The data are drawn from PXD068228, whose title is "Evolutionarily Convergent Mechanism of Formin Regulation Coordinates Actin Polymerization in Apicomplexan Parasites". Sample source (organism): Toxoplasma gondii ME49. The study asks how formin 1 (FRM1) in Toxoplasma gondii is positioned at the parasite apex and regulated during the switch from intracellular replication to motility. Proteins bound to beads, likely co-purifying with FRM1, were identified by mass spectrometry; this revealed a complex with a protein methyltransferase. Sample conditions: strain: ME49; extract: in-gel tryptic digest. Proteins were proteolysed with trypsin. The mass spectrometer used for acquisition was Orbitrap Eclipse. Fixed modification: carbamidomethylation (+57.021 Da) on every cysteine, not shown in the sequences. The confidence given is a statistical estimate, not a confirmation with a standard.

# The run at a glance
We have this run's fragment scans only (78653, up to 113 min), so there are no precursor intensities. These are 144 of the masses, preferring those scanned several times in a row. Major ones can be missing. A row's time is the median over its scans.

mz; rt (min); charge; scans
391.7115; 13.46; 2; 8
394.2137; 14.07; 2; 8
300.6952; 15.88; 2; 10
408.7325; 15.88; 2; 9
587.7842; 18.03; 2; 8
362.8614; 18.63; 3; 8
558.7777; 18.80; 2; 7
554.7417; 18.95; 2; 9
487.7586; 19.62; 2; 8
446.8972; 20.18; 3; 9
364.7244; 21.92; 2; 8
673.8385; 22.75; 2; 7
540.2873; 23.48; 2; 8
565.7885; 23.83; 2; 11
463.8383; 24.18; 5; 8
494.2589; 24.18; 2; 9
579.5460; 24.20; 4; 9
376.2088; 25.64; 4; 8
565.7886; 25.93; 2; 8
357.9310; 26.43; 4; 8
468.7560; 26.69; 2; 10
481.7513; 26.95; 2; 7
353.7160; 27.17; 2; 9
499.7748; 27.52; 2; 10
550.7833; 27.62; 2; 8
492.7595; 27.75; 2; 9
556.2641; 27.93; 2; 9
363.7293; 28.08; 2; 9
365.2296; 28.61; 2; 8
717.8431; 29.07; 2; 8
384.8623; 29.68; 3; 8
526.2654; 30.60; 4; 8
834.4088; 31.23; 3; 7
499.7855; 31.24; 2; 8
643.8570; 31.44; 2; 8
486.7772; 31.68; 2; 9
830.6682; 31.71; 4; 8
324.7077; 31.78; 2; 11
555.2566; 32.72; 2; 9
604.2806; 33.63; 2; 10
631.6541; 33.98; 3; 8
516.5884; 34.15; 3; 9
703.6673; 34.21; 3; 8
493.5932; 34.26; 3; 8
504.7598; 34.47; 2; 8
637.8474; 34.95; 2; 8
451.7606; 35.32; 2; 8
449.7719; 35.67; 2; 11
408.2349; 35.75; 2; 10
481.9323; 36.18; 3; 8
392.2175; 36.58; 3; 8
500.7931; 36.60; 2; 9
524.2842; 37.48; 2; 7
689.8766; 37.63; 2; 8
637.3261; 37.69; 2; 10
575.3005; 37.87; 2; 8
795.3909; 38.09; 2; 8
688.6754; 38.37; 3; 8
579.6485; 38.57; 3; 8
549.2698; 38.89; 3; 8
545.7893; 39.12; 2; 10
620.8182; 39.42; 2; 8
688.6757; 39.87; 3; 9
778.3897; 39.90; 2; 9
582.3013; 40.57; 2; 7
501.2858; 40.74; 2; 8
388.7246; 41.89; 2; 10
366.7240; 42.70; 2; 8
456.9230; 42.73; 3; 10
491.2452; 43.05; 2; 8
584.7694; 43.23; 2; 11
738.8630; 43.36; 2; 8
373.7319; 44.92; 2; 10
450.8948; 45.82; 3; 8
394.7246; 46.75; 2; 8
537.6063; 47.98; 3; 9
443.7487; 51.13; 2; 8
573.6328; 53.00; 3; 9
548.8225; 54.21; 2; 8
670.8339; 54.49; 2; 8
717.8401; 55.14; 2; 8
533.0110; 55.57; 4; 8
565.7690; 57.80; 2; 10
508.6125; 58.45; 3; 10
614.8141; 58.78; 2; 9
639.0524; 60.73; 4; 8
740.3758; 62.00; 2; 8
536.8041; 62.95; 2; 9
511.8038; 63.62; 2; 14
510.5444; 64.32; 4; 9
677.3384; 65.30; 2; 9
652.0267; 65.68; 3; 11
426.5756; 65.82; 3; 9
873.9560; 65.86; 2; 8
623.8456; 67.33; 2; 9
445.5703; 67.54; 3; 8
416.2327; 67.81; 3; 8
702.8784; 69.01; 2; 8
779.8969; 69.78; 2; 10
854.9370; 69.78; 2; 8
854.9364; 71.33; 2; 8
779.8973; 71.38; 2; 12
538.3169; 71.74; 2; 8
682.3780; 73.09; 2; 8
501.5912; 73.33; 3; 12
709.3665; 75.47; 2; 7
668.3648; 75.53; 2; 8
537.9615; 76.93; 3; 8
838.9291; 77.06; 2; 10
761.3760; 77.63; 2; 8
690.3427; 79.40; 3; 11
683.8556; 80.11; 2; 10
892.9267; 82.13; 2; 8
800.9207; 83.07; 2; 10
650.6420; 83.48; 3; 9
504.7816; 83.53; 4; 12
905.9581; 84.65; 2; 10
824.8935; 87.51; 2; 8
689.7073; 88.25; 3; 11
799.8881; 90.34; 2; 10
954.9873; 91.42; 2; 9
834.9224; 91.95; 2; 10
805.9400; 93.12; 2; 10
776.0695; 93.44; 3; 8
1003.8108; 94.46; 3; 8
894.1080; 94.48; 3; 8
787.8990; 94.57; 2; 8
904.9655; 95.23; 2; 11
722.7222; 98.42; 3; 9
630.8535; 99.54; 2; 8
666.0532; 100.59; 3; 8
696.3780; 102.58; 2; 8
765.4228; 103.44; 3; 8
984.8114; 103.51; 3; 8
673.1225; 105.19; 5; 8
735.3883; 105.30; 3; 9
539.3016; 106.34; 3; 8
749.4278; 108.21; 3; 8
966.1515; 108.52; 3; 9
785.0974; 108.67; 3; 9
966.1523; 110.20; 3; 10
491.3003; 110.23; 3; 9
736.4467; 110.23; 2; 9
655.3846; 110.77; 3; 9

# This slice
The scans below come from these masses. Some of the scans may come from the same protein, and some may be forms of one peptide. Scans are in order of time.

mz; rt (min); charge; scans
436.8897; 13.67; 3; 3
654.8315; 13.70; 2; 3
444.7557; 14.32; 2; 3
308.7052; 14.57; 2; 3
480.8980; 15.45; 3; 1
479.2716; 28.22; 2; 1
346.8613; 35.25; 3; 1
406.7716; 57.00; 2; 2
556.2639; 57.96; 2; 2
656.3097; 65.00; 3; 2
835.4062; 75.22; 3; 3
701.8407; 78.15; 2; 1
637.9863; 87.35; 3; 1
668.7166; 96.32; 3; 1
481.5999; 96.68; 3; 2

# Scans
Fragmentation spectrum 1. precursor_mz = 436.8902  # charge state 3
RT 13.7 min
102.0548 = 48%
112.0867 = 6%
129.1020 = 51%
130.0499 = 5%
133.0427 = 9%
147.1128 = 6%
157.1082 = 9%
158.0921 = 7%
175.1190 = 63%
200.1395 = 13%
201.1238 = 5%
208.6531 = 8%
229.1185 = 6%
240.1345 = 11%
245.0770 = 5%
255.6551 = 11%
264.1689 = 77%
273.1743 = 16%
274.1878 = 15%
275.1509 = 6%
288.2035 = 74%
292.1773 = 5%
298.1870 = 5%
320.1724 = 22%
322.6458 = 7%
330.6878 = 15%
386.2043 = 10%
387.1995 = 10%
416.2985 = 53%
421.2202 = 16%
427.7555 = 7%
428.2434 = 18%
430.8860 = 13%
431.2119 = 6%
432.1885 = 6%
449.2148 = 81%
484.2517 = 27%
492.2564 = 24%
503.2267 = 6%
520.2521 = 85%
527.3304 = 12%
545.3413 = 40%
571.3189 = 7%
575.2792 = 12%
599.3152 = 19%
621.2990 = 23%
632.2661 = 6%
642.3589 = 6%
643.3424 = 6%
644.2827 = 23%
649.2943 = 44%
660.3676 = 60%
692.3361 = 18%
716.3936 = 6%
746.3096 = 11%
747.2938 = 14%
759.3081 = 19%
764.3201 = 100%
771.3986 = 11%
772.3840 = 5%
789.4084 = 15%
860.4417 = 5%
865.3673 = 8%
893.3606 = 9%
Best candidate: RYEAEDEKLR
Assignment confidence: firm, 99%
Competing matches: n/a
Source protein: Eukaryotic translation initiation factor 3 subunit B (TGME49_222860, A0A125YS99)
Annotated peaks:
102.0548 → imm E
112.0867 → imm R-NH3
157.1082 → y1-H2O
158.0921 → y1-NH3
175.1190 → y1
200.1395 → y3-NH3(2+)
208.6531 → y3(2+)
245.0770 → internal-ED
264.1689 → y4-H2O(2+)
273.1743 → y4(2+)
288.2035 → y2
292.1773 → a2
320.1724 → b2
330.6878 → y5(2+)
386.2043 → y6-H2O(2+)
416.2985 → y3
421.2202 → a3
430.8860 → precursor-H2O(3+)
431.2119 → precursor-NH3(3+)
432.1885 → b3-NH3
449.2148 → b3
492.2564 → a4
503.2267 → b4-NH3
520.2521 → b4
527.3304 → y4-H2O
545.3413 → y4
621.2990 → a5
632.2661 → b5-NH3
642.3589 → y5-H2O
643.3424 → y5-NH3
649.2943 → b5
660.3676 → y5
746.3096 → b6-H2O
747.2938 → b6-NH3
764.3201 → b6
771.3986 → y6-H2O
772.3840 → y6-NH3
789.4084 → y6
860.4417 → y7
865.3673 → a7
893.3606 → b7
Further peaks fit a co-eluting peptide: IDCPPDR [z=2] - b2 229.1185, y3 387.1995, y4 484.2517, y5 644.2827, y6 759.3081

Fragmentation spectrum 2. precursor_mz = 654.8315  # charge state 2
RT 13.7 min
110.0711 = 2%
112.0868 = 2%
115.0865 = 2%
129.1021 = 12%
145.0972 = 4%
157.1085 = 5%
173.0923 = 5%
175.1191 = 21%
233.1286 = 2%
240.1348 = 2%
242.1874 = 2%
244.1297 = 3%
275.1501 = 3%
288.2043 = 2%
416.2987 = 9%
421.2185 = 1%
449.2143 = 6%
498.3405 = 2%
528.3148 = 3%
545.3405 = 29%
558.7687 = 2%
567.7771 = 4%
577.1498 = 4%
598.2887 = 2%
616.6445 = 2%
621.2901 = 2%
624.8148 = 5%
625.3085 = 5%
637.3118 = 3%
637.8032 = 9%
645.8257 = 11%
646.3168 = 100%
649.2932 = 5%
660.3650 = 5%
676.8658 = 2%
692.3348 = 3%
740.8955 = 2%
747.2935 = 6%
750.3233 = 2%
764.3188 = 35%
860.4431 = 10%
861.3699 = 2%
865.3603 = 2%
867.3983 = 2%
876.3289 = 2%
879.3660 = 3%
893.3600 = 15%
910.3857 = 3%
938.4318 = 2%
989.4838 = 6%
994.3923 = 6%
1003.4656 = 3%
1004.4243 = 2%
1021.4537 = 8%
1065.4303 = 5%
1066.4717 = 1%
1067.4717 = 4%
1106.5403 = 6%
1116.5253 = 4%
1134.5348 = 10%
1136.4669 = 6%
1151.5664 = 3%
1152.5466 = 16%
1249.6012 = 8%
The same neutral mass as scan 1, at another charge and at about the same time. Recurring here: scan 1's b6, b7, y1, y2, y3, y4, y5 and y7.
Best candidate: RYEAEDEKLR
Assignment confidence: firm, 99%
Competing matches: n/a
Source protein: Eukaryotic translation initiation factor 3 subunit B (TGME49_222860, A0A125YS99)
Annotated peaks:
112.0868 → imm R-NH3
157.1085 → y1-H2O
175.1191 → y1
242.1874 → internal-KL
288.2043 → y2
416.2987 → y3
421.2185 → a3
449.2143 → b3
528.3148 → y4-NH3
545.3405 → y4
558.7687 → b9-H2O(2+)
567.7771 → b9(2+)
645.8257 → precursor-H2O(2+)
646.3168 → precursor-NH3(2+)
649.2932 → b5
660.3650 → y5
747.2935 → b6-NH3
764.3188 → b6
860.4431 → y7
865.3603 → a7
876.3289 → b7-NH3
893.3600 → b7
989.4838 → y8
1004.4243 → b8-NH3
1021.4537 → b8
1106.5403 → a9
1116.5253 → b9-H2O
1134.5348 → b9
1152.5466 → y9

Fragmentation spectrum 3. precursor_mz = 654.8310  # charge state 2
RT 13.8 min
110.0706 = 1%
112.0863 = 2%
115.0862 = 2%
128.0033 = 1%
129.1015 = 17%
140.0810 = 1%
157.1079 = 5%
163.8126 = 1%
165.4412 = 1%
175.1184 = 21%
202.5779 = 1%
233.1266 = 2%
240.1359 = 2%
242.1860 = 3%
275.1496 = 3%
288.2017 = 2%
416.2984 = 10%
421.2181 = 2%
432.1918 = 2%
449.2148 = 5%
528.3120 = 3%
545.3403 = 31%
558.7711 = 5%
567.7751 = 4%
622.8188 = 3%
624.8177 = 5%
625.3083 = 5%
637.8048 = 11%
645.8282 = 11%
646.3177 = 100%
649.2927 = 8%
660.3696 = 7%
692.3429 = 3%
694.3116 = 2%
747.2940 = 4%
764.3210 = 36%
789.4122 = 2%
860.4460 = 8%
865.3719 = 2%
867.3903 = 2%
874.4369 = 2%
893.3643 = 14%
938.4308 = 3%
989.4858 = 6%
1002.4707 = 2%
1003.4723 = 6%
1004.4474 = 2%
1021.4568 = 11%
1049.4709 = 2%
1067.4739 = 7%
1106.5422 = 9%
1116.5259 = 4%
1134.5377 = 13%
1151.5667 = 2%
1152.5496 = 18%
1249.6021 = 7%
Same precursor as scan 2 and at about the same time. Recurring here: that scan's y1, y2, y3, y4, y5, y7, y8 and y9.
Best candidate: RYEAEDEKLR
Assignment confidence: firm, 99%
Competing matches: n/a
Source protein: Eukaryotic translation initiation factor 3 subunit B (TGME49_222860, A0A125YS99)
Annotated peaks:
112.0863 → imm R-NH3
157.1079 → y1-H2O
175.1184 → y1
242.1860 → internal-KL
288.2017 → y2
416.2984 → y3
421.2181 → a3
432.1918 → b3-NH3
449.2148 → b3
528.3120 → y4-NH3
545.3403 → y4
558.7711 → b9-H2O(2+)
567.7751 → b9(2+)
645.8282 → precursor-H2O(2+)
646.3177 → precursor-NH3(2+)
649.2927 → b5
660.3696 → y5
747.2940 → b6-NH3
764.3210 → b6
789.4122 → y6
860.4460 → y7
865.3719 → a7
893.3643 → b7
989.4858 → y8
1021.4568 → b8
1106.5422 → a9
1116.5259 → b9-H2O
1134.5377 → b9
1152.5496 → y9

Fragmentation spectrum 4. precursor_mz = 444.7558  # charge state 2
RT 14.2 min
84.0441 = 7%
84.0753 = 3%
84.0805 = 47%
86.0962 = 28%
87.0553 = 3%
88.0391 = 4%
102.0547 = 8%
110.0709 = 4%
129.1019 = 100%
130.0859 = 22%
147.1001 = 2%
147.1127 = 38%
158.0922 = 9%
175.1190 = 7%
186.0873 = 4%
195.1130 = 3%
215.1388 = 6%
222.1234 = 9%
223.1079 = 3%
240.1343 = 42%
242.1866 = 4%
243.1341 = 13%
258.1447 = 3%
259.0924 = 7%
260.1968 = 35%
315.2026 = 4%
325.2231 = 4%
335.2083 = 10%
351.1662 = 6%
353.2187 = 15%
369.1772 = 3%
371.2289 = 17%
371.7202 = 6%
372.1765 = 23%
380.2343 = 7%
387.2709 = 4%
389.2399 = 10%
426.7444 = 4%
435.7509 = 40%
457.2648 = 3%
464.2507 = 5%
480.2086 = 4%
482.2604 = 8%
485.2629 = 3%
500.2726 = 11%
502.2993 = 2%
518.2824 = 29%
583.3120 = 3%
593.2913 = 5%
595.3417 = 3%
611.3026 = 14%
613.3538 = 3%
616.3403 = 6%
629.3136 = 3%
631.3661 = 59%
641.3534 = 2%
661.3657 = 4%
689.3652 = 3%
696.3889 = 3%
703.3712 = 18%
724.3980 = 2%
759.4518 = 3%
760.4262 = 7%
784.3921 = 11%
Best candidate: EKLEEIK
Assignment confidence: tentative, 50%
Competing matches: EKIEEIK - tentative, 50%
The I/L forms fit the peaks equally well.
Source protein: Eukaryotic translation initiation factor 3 subunit B (TGME49_222860, A0A125YS99)
Annotated peaks for the leading candidate:
84.0441 → imm E-H2O
84.0805 → imm K-NH3
86.0962 → imm L/I
102.0547 → a1
129.1019 → y1-H2O
130.0859 → y1-NH3
147.1127 → y1
215.1388 → internal-LE-CO
240.1343 → b2-H2O
242.1866 → y2-H2O
243.1341 → internal-LE
258.1447 → b2
259.0924 → internal-EE
260.1968 → y2
353.2187 → b3-H2O
371.2289 → b3
371.7202 → y6-NH3(2+)
372.1765 → internal-LEE
380.2343 → y6(2+)
389.2399 → y3
435.7509 → precursor-H2O(2+)
482.2604 → b4-H2O
485.2629 → internal-LEEI
500.2726 → b4
518.2824 → y4
611.3026 → b5-H2O
613.3538 → y5-H2O
629.3136 → b5
631.3661 → y5

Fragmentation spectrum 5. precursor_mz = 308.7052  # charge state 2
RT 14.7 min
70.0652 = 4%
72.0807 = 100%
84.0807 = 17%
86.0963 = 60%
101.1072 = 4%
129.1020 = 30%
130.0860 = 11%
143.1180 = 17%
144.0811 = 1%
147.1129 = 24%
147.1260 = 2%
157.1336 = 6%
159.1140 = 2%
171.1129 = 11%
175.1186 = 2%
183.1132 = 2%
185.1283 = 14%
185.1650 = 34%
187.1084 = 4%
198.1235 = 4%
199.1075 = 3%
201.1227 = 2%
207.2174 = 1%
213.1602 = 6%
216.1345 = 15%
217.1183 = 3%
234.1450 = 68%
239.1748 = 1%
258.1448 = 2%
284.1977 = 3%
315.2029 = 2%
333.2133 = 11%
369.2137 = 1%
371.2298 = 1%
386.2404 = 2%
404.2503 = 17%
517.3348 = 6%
Best candidate: no reliable match

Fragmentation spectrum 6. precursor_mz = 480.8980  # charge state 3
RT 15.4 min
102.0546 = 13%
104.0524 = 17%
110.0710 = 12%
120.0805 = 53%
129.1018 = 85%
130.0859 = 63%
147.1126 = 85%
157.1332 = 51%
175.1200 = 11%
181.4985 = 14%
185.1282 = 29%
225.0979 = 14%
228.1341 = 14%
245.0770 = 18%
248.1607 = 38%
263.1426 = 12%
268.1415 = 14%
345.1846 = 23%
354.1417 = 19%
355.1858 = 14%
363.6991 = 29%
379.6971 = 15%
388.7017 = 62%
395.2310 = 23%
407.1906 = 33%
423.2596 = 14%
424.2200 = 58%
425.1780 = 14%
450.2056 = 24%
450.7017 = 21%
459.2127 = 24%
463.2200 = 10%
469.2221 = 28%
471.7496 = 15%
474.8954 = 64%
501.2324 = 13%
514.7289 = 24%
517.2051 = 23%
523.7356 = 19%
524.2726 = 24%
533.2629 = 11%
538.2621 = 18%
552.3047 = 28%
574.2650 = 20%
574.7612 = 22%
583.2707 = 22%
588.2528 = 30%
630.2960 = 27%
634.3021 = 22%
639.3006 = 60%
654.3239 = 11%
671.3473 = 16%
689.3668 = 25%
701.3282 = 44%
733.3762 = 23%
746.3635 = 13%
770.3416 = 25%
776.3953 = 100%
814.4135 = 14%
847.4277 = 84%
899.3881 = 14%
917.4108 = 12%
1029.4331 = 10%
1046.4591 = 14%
Best candidate: QRKEEMDEFTK
Assignment confidence: firm, 99%
Competing matches: n/a
Source protein: Eukaryotic translation initiation factor 3 subunit B (TGME49_222860, A0A125YS99)
Annotated peaks:
102.0546 → imm E
104.0524 → imm M
120.0805 → imm F
129.1018 → y1-H2O
130.0859 → y1-NH3
147.1126 → y1
248.1607 → y2
263.1426 → b4-NH3(2+)
268.1415 → b2-NH3
395.2310 → y3
450.2056 → b7-H2O(2+)
450.7017 → b7-NH3(2+)
459.2127 → b7(2+)
474.8954 → precursor-H2O(3+)
514.7289 → b8-H2O(2+)
523.7356 → b8(2+)
524.2726 → y4
639.3006 → y5
654.3239 → b5-NH3
671.3473 → b5
770.3416 → y6
899.3881 → y7
917.4108 → b7
1029.4331 → b8-NH3
1046.4591 → b8

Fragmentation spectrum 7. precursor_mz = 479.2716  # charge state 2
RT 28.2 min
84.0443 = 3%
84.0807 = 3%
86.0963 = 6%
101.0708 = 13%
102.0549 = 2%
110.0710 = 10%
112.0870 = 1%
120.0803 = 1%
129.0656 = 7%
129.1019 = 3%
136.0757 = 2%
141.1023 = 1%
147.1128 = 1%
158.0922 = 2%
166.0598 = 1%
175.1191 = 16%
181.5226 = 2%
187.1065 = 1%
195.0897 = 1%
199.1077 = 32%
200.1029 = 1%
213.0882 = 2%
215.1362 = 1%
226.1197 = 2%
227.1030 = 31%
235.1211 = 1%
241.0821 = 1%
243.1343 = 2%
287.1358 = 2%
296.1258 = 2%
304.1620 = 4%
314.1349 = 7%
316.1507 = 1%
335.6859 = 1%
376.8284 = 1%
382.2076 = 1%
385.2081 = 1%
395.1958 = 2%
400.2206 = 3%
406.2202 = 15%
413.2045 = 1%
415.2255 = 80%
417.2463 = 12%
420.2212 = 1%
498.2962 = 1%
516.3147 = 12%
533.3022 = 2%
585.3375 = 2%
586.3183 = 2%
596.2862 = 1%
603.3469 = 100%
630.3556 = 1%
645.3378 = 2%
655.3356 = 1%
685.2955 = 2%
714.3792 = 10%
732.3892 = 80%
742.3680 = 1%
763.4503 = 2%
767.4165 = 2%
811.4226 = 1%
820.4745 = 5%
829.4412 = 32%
Best candidate: not identified

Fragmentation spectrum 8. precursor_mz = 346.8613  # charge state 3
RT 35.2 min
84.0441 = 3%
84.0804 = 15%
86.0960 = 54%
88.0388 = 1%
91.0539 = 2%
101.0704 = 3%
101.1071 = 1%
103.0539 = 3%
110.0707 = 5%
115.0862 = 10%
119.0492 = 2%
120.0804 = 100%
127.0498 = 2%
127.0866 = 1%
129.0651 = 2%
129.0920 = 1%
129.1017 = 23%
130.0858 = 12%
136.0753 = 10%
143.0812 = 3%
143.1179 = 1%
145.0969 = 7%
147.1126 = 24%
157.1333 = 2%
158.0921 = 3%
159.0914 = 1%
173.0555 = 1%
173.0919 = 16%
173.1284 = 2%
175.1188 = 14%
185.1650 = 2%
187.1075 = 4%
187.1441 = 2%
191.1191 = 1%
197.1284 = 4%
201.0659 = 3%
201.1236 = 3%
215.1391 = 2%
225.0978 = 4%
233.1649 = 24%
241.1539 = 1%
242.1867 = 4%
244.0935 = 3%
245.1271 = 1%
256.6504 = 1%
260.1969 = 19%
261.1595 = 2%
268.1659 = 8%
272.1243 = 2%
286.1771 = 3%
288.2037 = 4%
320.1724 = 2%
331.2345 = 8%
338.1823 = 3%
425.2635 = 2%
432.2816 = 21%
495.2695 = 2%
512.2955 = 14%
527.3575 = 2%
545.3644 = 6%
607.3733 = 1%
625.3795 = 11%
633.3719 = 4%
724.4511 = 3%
Best candidate: AAGDVLSHIR
Assignment confidence: firm, 99%
Competing matches: n/a
Source protein: Dynamin-related protein (DrpA, B9V0F0)
Annotated peaks:
86.0960 → imm L/I
88.0388 → imm D
110.0707 → imm H
115.0862 → a2
143.0812 → b2
158.0921 → y1-NH3
175.1188 → y1
244.0935 → internal-AGD
256.6504 → y4(2+)
272.1243 → internal-GDV
288.2037 → y2
320.1724 → internal-LSH-H2O
338.1823 → internal-LSH
425.2635 → y3
495.2695 → y4-NH3
512.2955 → y4
607.3733 → y5-H2O
625.3795 → y5
724.4511 → y6

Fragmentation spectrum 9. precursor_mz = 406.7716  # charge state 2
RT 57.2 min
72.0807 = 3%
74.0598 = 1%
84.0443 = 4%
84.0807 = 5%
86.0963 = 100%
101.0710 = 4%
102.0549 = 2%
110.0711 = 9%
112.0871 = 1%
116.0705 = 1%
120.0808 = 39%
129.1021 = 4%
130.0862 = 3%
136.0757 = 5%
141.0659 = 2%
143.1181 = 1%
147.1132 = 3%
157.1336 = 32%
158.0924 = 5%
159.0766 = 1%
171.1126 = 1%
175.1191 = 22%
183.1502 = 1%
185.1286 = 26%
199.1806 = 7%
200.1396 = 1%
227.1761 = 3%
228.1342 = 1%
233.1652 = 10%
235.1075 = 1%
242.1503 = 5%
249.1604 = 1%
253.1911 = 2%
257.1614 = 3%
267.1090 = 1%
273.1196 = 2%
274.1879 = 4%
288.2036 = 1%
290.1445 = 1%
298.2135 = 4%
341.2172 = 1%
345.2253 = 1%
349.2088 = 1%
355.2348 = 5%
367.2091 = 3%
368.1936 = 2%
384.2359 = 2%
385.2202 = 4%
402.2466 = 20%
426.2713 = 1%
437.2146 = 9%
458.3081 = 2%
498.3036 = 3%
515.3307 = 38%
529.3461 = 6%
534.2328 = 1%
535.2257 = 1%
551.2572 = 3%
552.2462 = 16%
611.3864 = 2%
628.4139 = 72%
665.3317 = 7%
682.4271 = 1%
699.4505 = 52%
Best candidate: IAVALGLR
Assignment confidence: firm, 99%
Competing matches: n/a
Source protein: Uncharacterized protein (TGME49_261650, S8F7Q9)
Annotated peaks:
72.0807 → imm V
86.0963 → imm L/I
112.0871 → imm R-NH3
143.1181 → internal-AV-CO
157.1336 → a2
158.0924 → y1-NH3
171.1126 → internal-AV
175.1191 → y1
185.1286 → b2
242.1503 → internal-AVA
288.2036 → y2
341.2172 → internal-VALG
345.2253 → y3
355.2348 → b4
458.3081 → y4
529.3461 → y5
611.3864 → y6-NH3
628.4139 → y6
682.4271 → y7-NH3
699.4505 → y7

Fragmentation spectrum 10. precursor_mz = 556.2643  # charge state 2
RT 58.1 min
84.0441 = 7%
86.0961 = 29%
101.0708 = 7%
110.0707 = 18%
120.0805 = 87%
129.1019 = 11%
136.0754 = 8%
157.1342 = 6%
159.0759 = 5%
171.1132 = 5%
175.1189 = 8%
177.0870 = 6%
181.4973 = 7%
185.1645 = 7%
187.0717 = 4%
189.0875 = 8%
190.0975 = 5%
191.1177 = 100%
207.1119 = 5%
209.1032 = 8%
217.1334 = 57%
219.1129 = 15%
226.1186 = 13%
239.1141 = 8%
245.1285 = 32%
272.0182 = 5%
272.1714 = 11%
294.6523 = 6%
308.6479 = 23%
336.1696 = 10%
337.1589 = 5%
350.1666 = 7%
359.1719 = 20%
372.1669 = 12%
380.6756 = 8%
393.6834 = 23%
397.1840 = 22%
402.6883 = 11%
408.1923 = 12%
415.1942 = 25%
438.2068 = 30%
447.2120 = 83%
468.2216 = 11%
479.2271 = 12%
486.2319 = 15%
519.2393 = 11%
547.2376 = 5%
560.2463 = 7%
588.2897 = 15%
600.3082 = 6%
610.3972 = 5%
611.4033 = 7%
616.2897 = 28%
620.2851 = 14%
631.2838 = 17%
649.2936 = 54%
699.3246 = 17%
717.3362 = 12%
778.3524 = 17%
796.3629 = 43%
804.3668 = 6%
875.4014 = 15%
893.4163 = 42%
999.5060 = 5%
Best candidate: AFPFYAHTSA
Assignment confidence: firm, 99%
Competing matches: n/a
Source protein: Uncharacterized protein (TGME49_211060, A0A125YZK0)
Annotated peaks:
110.0707 → imm H
120.0805 → imm F
136.0754 → imm Y
159.0759 → y2-H2O
177.0870 → y2
189.0875 → internal-TS
191.1177 → a2
209.1032 → internal-AH
217.1334 → internal-FP-CO
219.1129 → b2
239.1141 → internal-HT
245.1285 → internal-FP
372.1669 → internal-YAH
397.1840 → y4-H2O
408.1923 → internal-PFY
415.1942 → y4
438.2068 → y8-H2O(2+)
447.2120 → y8(2+)
468.2216 → b8(2+)
479.2271 → internal-PFYA
486.2319 → y5
519.2393 → internal-FYAH
616.2897 → internal-PFYAH
631.2838 → y6-H2O
649.2936 → y6
717.3362 → internal-PFYAHT
778.3524 → y7-H2O
796.3629 → y7
875.4014 → y8-H2O
893.4163 → y8

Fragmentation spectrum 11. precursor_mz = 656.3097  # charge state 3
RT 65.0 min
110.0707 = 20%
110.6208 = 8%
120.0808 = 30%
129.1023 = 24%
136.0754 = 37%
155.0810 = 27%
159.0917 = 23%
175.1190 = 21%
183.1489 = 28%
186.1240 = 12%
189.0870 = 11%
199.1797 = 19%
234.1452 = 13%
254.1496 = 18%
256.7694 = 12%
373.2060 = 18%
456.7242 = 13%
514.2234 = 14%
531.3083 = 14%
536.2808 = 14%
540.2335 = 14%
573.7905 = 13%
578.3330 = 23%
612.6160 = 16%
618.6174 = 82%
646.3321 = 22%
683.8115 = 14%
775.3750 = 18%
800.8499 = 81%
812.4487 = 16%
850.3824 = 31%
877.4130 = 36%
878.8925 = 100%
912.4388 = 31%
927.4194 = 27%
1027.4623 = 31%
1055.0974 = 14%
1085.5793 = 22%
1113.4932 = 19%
Best candidate: LPGVSEEEVDHEDVAWR
Assignment confidence: firm, 99%
Competing matches: n/a
Source protein: Uncharacterized protein (TGME49_261650, S8F7Q9)
Annotated peaks:
110.0707 → imm H
155.0810 → internal-PG
159.0917 → imm W
175.1190 → y1
183.1489 → a2
254.1496 → internal-PGV
456.7242 → y7(2+)
531.3083 → y4
618.6174 → y16(3+)
646.3321 → y5
683.8115 → y11-H2O(2+)
775.3750 → y6
800.8499 → y13(2+)
850.3824 → y14(2+)
878.8925 → y15(2+)
912.4388 → y7
927.4194 → y16(2+)
1027.4623 → y8

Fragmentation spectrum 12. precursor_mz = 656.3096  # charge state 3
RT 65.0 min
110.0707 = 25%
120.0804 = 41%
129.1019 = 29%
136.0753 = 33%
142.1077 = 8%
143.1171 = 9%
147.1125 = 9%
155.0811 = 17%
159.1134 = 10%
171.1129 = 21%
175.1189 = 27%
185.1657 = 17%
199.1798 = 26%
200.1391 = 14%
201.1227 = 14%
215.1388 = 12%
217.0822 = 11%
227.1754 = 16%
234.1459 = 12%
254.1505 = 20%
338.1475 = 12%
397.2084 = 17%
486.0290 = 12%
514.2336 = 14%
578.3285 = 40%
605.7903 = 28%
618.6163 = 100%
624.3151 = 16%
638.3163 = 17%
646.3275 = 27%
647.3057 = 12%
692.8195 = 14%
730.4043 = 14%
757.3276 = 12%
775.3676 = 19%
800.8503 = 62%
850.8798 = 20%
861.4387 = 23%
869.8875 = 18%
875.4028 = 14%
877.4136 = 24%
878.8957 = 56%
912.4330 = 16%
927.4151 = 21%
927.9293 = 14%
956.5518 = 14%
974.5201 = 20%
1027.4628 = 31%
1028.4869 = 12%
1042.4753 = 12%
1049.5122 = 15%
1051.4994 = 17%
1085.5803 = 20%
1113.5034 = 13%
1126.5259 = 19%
The same precursor as scan 11 and at about the same time. The peaks in common include that scan's y5, y6, y7, y8, y13(2+), y15(2+), y16(2+) and y16(3+).
Best candidate: LPGVSEEEVDHEDVAWR
Assignment confidence: firm, 99%
Competing matches: n/a
Source protein: Uncharacterized protein (TGME49_261650, S8F7Q9)
Annotated peaks:
110.0707 → imm H
175.1189 → y1
254.1505 → internal-PGV
514.2336 → y8(2+)
618.6163 → y16(3+)
646.3275 → y5
692.8195 → y11(2+)
757.3276 → y12(2+)
775.3676 → y6
800.8503 → y13(2+)
869.8875 → y15-H2O(2+)
878.8957 → y15(2+)
912.4330 → y7
927.4151 → y16(2+)
1027.4628 → y8
1126.5259 → y9

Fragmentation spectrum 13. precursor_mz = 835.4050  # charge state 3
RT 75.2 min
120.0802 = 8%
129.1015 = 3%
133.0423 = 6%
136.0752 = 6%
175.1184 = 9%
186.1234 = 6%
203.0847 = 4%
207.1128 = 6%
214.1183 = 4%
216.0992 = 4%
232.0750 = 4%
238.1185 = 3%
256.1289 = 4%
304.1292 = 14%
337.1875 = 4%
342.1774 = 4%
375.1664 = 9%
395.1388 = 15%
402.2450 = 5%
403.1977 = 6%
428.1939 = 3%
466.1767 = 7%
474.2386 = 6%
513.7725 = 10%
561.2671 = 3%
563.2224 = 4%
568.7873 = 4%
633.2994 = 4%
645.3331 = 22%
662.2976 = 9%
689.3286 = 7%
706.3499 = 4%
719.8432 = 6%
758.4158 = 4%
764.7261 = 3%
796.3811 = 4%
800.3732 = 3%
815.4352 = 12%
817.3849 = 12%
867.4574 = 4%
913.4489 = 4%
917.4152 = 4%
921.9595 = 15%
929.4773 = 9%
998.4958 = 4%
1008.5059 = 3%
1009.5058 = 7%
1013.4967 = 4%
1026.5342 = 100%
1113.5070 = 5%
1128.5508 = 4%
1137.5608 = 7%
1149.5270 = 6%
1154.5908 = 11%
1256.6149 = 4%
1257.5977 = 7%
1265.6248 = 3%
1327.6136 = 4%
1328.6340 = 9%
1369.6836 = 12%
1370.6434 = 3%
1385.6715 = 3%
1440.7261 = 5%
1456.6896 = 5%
Best candidate: AYCAPVPSAFASQQPNGLGGEAGVR
Assignment confidence: firm, 99%
Competing matches: n/a
Source protein: Uncharacterized protein (TGME49_211060, A0A125YZK0)
Annotated peaks:
120.0802 → imm F
133.0423 → imm C(cam)
136.0752 → imm Y
175.1184 → y1
207.1128 → a2
216.0992 → internal-SQ
232.0750 → internal-CA
238.1185 → internal-PSA-H2O
256.1289 → internal-PSA
342.1774 → internal-NGLG
395.1388 → b3
402.2450 → y4
403.1977 → internal-PSAF
428.1939 → internal-CAPV
466.1767 → b4
474.2386 → internal-PSAFA
513.7725 → y11(2+)
561.2671 → internal-PSAFAS
563.2224 → b5
645.3331 → y7
662.2976 → b6
758.4158 → y8
815.4352 → y9
913.4489 → y19-NH3(2+)
917.4152 → b9
921.9595 → y19(2+)
929.4773 → y10
1009.5058 → y11-NH3
1026.5342 → y11
1137.5608 → y12-NH3
1154.5908 → y12
1265.6248 → y13-NH3
1369.6836 → y14
1440.7261 → y15

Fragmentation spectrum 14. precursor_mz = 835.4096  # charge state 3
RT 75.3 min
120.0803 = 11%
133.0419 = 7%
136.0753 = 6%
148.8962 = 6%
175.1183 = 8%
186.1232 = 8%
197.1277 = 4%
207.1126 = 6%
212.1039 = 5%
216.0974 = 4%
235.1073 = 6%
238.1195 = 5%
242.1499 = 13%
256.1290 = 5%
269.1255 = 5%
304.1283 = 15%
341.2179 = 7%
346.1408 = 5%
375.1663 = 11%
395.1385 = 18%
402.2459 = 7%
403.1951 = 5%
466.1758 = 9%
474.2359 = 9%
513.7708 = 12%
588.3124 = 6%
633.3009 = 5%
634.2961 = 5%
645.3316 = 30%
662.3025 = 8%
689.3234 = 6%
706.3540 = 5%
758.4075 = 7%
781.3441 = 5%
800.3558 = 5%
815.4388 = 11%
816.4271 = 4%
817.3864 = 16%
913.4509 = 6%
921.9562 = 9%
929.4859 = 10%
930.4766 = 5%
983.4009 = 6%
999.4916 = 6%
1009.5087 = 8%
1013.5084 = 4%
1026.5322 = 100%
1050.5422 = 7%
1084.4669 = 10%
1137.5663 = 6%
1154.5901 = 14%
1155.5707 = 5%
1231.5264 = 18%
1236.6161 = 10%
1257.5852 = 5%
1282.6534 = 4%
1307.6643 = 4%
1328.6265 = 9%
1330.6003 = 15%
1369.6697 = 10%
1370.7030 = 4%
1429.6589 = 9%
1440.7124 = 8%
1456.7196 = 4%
Same precursor as scan 13 and at about the same time. The peaks in common include scan 13's y9, y10, y11, y11(2+), y12, y14, y15 and y19(2+).
Best candidate: AYCAPVPSAFASQQPNGLGGEAGVR
Assignment confidence: good, 90%
Competing matches: n/a
Source protein: Uncharacterized protein (TGME49_211060, A0A125YZK0)
Annotated peaks:
120.0803 → imm F
133.0419 → imm C(cam)
136.0753 → imm Y
175.1183 → y1
197.1277 → internal-PV
207.1126 → a2
212.1039 → internal-PN
216.0974 → internal-SQ
235.1073 → b2
238.1195 → internal-PSA-H2O
256.1290 → internal-PSA
269.1255 → internal-PNG
395.1385 → b3
402.2459 → y4
403.1951 → internal-PSAF
466.1758 → b4
474.2359 → internal-PSAFA
513.7708 → y11(2+)
588.3124 → y6
645.3316 → y7
662.3025 → b6
758.4075 → y8
815.4388 → y9
913.4509 → y19-NH3(2+)
921.9562 → y19(2+)
929.4859 → y10
1009.5087 → y11-NH3
1026.5322 → y11
1137.5663 → y12-NH3
1154.5901 → y12
1282.6534 → y13
1369.6697 → y14
1440.7124 → y15

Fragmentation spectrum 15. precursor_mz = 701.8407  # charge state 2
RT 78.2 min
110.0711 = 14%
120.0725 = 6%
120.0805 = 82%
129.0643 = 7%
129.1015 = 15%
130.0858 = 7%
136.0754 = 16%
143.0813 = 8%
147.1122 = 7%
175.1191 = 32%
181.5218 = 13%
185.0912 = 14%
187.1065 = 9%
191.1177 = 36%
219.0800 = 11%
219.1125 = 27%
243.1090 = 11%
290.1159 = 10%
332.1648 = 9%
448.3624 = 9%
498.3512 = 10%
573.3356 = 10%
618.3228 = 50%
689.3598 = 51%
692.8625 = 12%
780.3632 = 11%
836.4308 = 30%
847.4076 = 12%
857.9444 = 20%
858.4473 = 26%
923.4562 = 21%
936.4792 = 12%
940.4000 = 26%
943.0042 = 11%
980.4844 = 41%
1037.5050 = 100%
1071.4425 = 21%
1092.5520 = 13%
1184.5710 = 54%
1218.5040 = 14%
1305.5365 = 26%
Best candidate: AFFGGSFAGSALDR
Assignment confidence: firm, 99%
Competing matches: n/a
Source protein: Dynamin-related protein (DrpA, B9V0F0)
Annotated peaks:
120.0805 → imm F
175.1191 → y1
191.1177 → a2
219.1125 → b2
618.3228 → y6
689.3598 → y7
836.4308 → y8
923.4562 → y9
980.4844 → y10
1037.5050 → y11
1184.5710 → y12

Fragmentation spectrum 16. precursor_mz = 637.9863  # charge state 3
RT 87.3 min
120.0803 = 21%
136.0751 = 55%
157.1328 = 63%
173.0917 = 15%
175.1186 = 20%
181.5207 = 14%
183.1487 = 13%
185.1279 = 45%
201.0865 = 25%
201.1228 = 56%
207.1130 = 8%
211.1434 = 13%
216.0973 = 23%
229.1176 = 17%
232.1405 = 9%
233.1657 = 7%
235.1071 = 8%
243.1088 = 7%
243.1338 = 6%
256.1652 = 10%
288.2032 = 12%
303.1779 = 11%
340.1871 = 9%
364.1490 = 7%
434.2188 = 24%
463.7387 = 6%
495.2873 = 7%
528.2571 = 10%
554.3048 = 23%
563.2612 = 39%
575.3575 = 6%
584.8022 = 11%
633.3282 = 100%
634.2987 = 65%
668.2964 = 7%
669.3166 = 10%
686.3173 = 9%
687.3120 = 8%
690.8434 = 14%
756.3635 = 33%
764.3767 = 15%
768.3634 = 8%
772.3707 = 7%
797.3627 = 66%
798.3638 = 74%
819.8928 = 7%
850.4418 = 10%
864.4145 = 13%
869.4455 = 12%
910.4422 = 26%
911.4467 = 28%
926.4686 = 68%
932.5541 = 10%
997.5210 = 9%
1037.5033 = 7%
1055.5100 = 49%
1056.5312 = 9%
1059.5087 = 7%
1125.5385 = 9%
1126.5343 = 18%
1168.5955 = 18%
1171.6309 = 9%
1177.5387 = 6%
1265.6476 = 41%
Best candidate: ALAEFDPLEGLSDHEIR
Assignment confidence: firm, 99%
Competing matches: n/a
Source protein: Dynamin-related protein (DrpA, B9V0F0)
Annotated peaks:
120.0803 → imm F
157.1328 → a2
173.0917 → internal-AE-CO
175.1186 → y1
183.1487 → internal-PL-CO
185.1279 → b2
201.0865 → internal-AE
201.1228 → internal-LS
211.1434 → internal-PL
243.1338 → internal-LE
256.1652 → b3
288.2032 → y2
340.1871 → internal-PLE
463.7387 → y8(2+)
528.2571 → y9(2+)
554.3048 → y4
584.8022 → y10(2+)
633.3282 → y11(2+)
690.8434 → y12(2+)
756.3635 → y6
764.3767 → y13(2+)
819.8928 → y14-H2O(2+)
864.4145 → y15(2+)
869.4455 → y7
926.4686 → y8
1037.5033 → y9-H2O
1055.5100 → y9
1168.5955 → y10
1265.6476 → y11
Further peaks fit a co-eluting peptide: DISQNGAVSQLYAEMAGR [z=3] - b2 229.1176, y2 232.1405, y3 303.1779, y4 434.2188, y5 563.2612, y6 634.2987, y7 797.3627, y8 910.4422, y10 1125.5385

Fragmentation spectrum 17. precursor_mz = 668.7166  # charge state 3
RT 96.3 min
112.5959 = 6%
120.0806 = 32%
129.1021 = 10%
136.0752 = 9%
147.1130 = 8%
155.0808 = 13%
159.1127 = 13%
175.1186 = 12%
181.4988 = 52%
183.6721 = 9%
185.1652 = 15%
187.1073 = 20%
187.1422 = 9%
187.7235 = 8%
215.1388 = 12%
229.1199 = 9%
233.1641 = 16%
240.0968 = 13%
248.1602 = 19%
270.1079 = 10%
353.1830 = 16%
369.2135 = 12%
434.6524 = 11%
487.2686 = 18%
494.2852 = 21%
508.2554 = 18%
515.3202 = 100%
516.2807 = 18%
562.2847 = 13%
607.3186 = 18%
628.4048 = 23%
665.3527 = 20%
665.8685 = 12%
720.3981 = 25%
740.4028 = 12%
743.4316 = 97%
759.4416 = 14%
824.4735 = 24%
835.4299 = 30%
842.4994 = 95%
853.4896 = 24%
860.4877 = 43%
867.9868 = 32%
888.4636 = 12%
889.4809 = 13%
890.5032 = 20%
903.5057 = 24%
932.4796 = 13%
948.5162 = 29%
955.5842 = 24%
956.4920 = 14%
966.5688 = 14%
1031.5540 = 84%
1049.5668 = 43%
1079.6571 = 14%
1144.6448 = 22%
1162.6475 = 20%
Best candidate: VSSPHVIDLTLVDLPGITK
Assignment confidence: firm, 99%
Competing matches: n/a
Source protein: Dynamin-related protein (DrpA, B9V0F0)
Annotated peaks:
129.1021 → y1-H2O
147.1130 → y1
155.0808 → internal-PG
159.1127 → a2
187.1073 → b2
215.1388 → internal-LT
229.1199 → internal-ID
248.1602 → y2
353.1830 → b4-H2O
369.2135 → internal-PGIT
508.2554 → b5
515.3202 → y5
516.2807 → b10-H2O(2+)
607.3186 → b6
628.4048 → y6
720.3981 → b7
743.4316 → y7
835.4299 → b8
842.4994 → y8
948.5162 → b9
955.5842 → y9
1031.5540 → b10-H2O
1049.5668 → b10
1144.6448 → b11-H2O
1162.6475 → b11

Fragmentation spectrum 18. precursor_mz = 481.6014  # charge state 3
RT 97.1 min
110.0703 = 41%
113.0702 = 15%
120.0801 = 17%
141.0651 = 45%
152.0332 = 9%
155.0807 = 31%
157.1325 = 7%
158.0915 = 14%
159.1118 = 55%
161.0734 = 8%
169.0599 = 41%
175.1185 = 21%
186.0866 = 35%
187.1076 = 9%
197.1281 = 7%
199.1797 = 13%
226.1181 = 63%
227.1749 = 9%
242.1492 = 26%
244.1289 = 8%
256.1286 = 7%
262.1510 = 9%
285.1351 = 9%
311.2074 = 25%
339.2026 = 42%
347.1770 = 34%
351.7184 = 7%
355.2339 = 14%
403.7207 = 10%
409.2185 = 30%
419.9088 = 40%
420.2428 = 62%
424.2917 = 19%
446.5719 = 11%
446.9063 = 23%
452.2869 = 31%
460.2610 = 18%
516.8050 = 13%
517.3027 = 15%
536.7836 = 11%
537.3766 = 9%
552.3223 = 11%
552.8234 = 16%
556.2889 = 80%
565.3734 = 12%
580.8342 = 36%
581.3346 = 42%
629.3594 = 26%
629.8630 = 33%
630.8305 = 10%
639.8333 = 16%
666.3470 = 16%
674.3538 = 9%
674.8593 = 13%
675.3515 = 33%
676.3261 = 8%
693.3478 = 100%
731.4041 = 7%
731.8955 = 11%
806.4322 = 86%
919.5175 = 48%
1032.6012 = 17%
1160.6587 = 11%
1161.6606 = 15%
Best candidate: ANPGALLLHFFSR
Assignment confidence: firm, 99%
Competing matches: n/a
Source protein: Dynamin-related protein (DrpA, B9V0F0)
Annotated peaks:
110.0703 → imm H
120.0801 → imm F
155.0807 → internal-PG
158.0915 → a2
169.0599 → b2-NH3
175.1185 → y1
186.0866 → b2
199.1797 → internal-LL-CO
226.1181 → internal-PGA
227.1749 → internal-LL
242.1492 → internal-GAL
262.1510 → y2
285.1351 → internal-HF
339.2026 → internal-PGAL
347.1770 → y5(2+)
355.2339 → internal-GALL
403.7207 → y6(2+)
409.2185 → y3
419.9088 → y11(3+)
420.2428 → y11(3+) isotope
452.2869 → internal-PGALL
460.2610 → y7(2+)
516.8050 → y8(2+)
517.3027 → y8(2+) isotope
552.3223 → y9(2+)
556.2889 → y4
565.3734 → internal-PGALLL
580.8342 → y10(2+)
581.3346 → y10(2+) isotope
629.3594 → y11(2+)
629.8630 → y11(2+) isotope
676.3261 → y5-NH3
693.3478 → y5
806.4322 → y6
919.5175 → y7
1032.6012 → y8
1160.6587 → y10
1161.6606 → y10 isotope

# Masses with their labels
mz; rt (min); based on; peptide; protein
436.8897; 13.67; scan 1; RYEAEDEKLR; Eukaryotic translation initiation factor 3 subunit B (A0A125YS99)
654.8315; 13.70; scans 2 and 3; RYEAEDEKLR; Eukaryotic translation initiation factor 3 subunit B (A0A125YS99)
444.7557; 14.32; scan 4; EKLEEIK (I or L uncertain); Eukaryotic translation initiation factor 3 subunit B (A0A125YS99)
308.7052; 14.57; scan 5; not assigned; -
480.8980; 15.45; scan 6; QRKEEMDEFTK; Eukaryotic translation initiation factor 3 subunit B (A0A125YS99)
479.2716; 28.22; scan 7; not assigned; -
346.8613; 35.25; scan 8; AAGDVLSHIR; DrpA
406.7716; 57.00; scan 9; IAVALGLR; Uncharacterized protein (S8F7Q9)
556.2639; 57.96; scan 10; AFPFYAHTSA; Uncharacterized protein (A0A125YZK0)
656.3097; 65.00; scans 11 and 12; LPGVSEEEVDHEDVAWR; Uncharacterized protein (S8F7Q9)
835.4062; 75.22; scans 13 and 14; AYCAPVPSAFASQQPNGLGGEAGVR; Uncharacterized protein (A0A125YZK0)
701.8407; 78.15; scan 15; AFFGGSFAGSALDR; DrpA
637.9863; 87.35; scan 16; ALAEFDPLEGLSDHEIR; DrpA
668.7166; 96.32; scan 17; VSSPHVIDLTLVDLPGITK; DrpA
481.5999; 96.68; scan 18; ANPGALLLHFFSR; DrpA

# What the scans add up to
- Scans 1, 2, 3, 4 and 6: 3 peptides of Eukaryotic translation initiation factor 3 subunit B (TGME49_222860, A0A125YS99). These scans cover residues 662-668, 677-686 and 696-706 of its 756 residues.
- Scans 8, 15, 16, 17 and 18: 5 peptides of Dynamin-related protein (DrpA, B9V0F0). These scans cover residues 124-142, 322-334, 373-389, 658-671 and 778-787 of its 802 residues.
- Scans 9, 11 and 12: 2 peptides of Uncharacterized protein (TGME49_261650, S8F7Q9). These scans cover residues 921-928 and 948-964 of its 1135 residues.
- Scans 10, 13 and 14: 2 peptides of Uncharacterized protein (TGME49_211060, A0A125YZK0). These scans cover residues 9-33 and 97-106 of its 106 residues.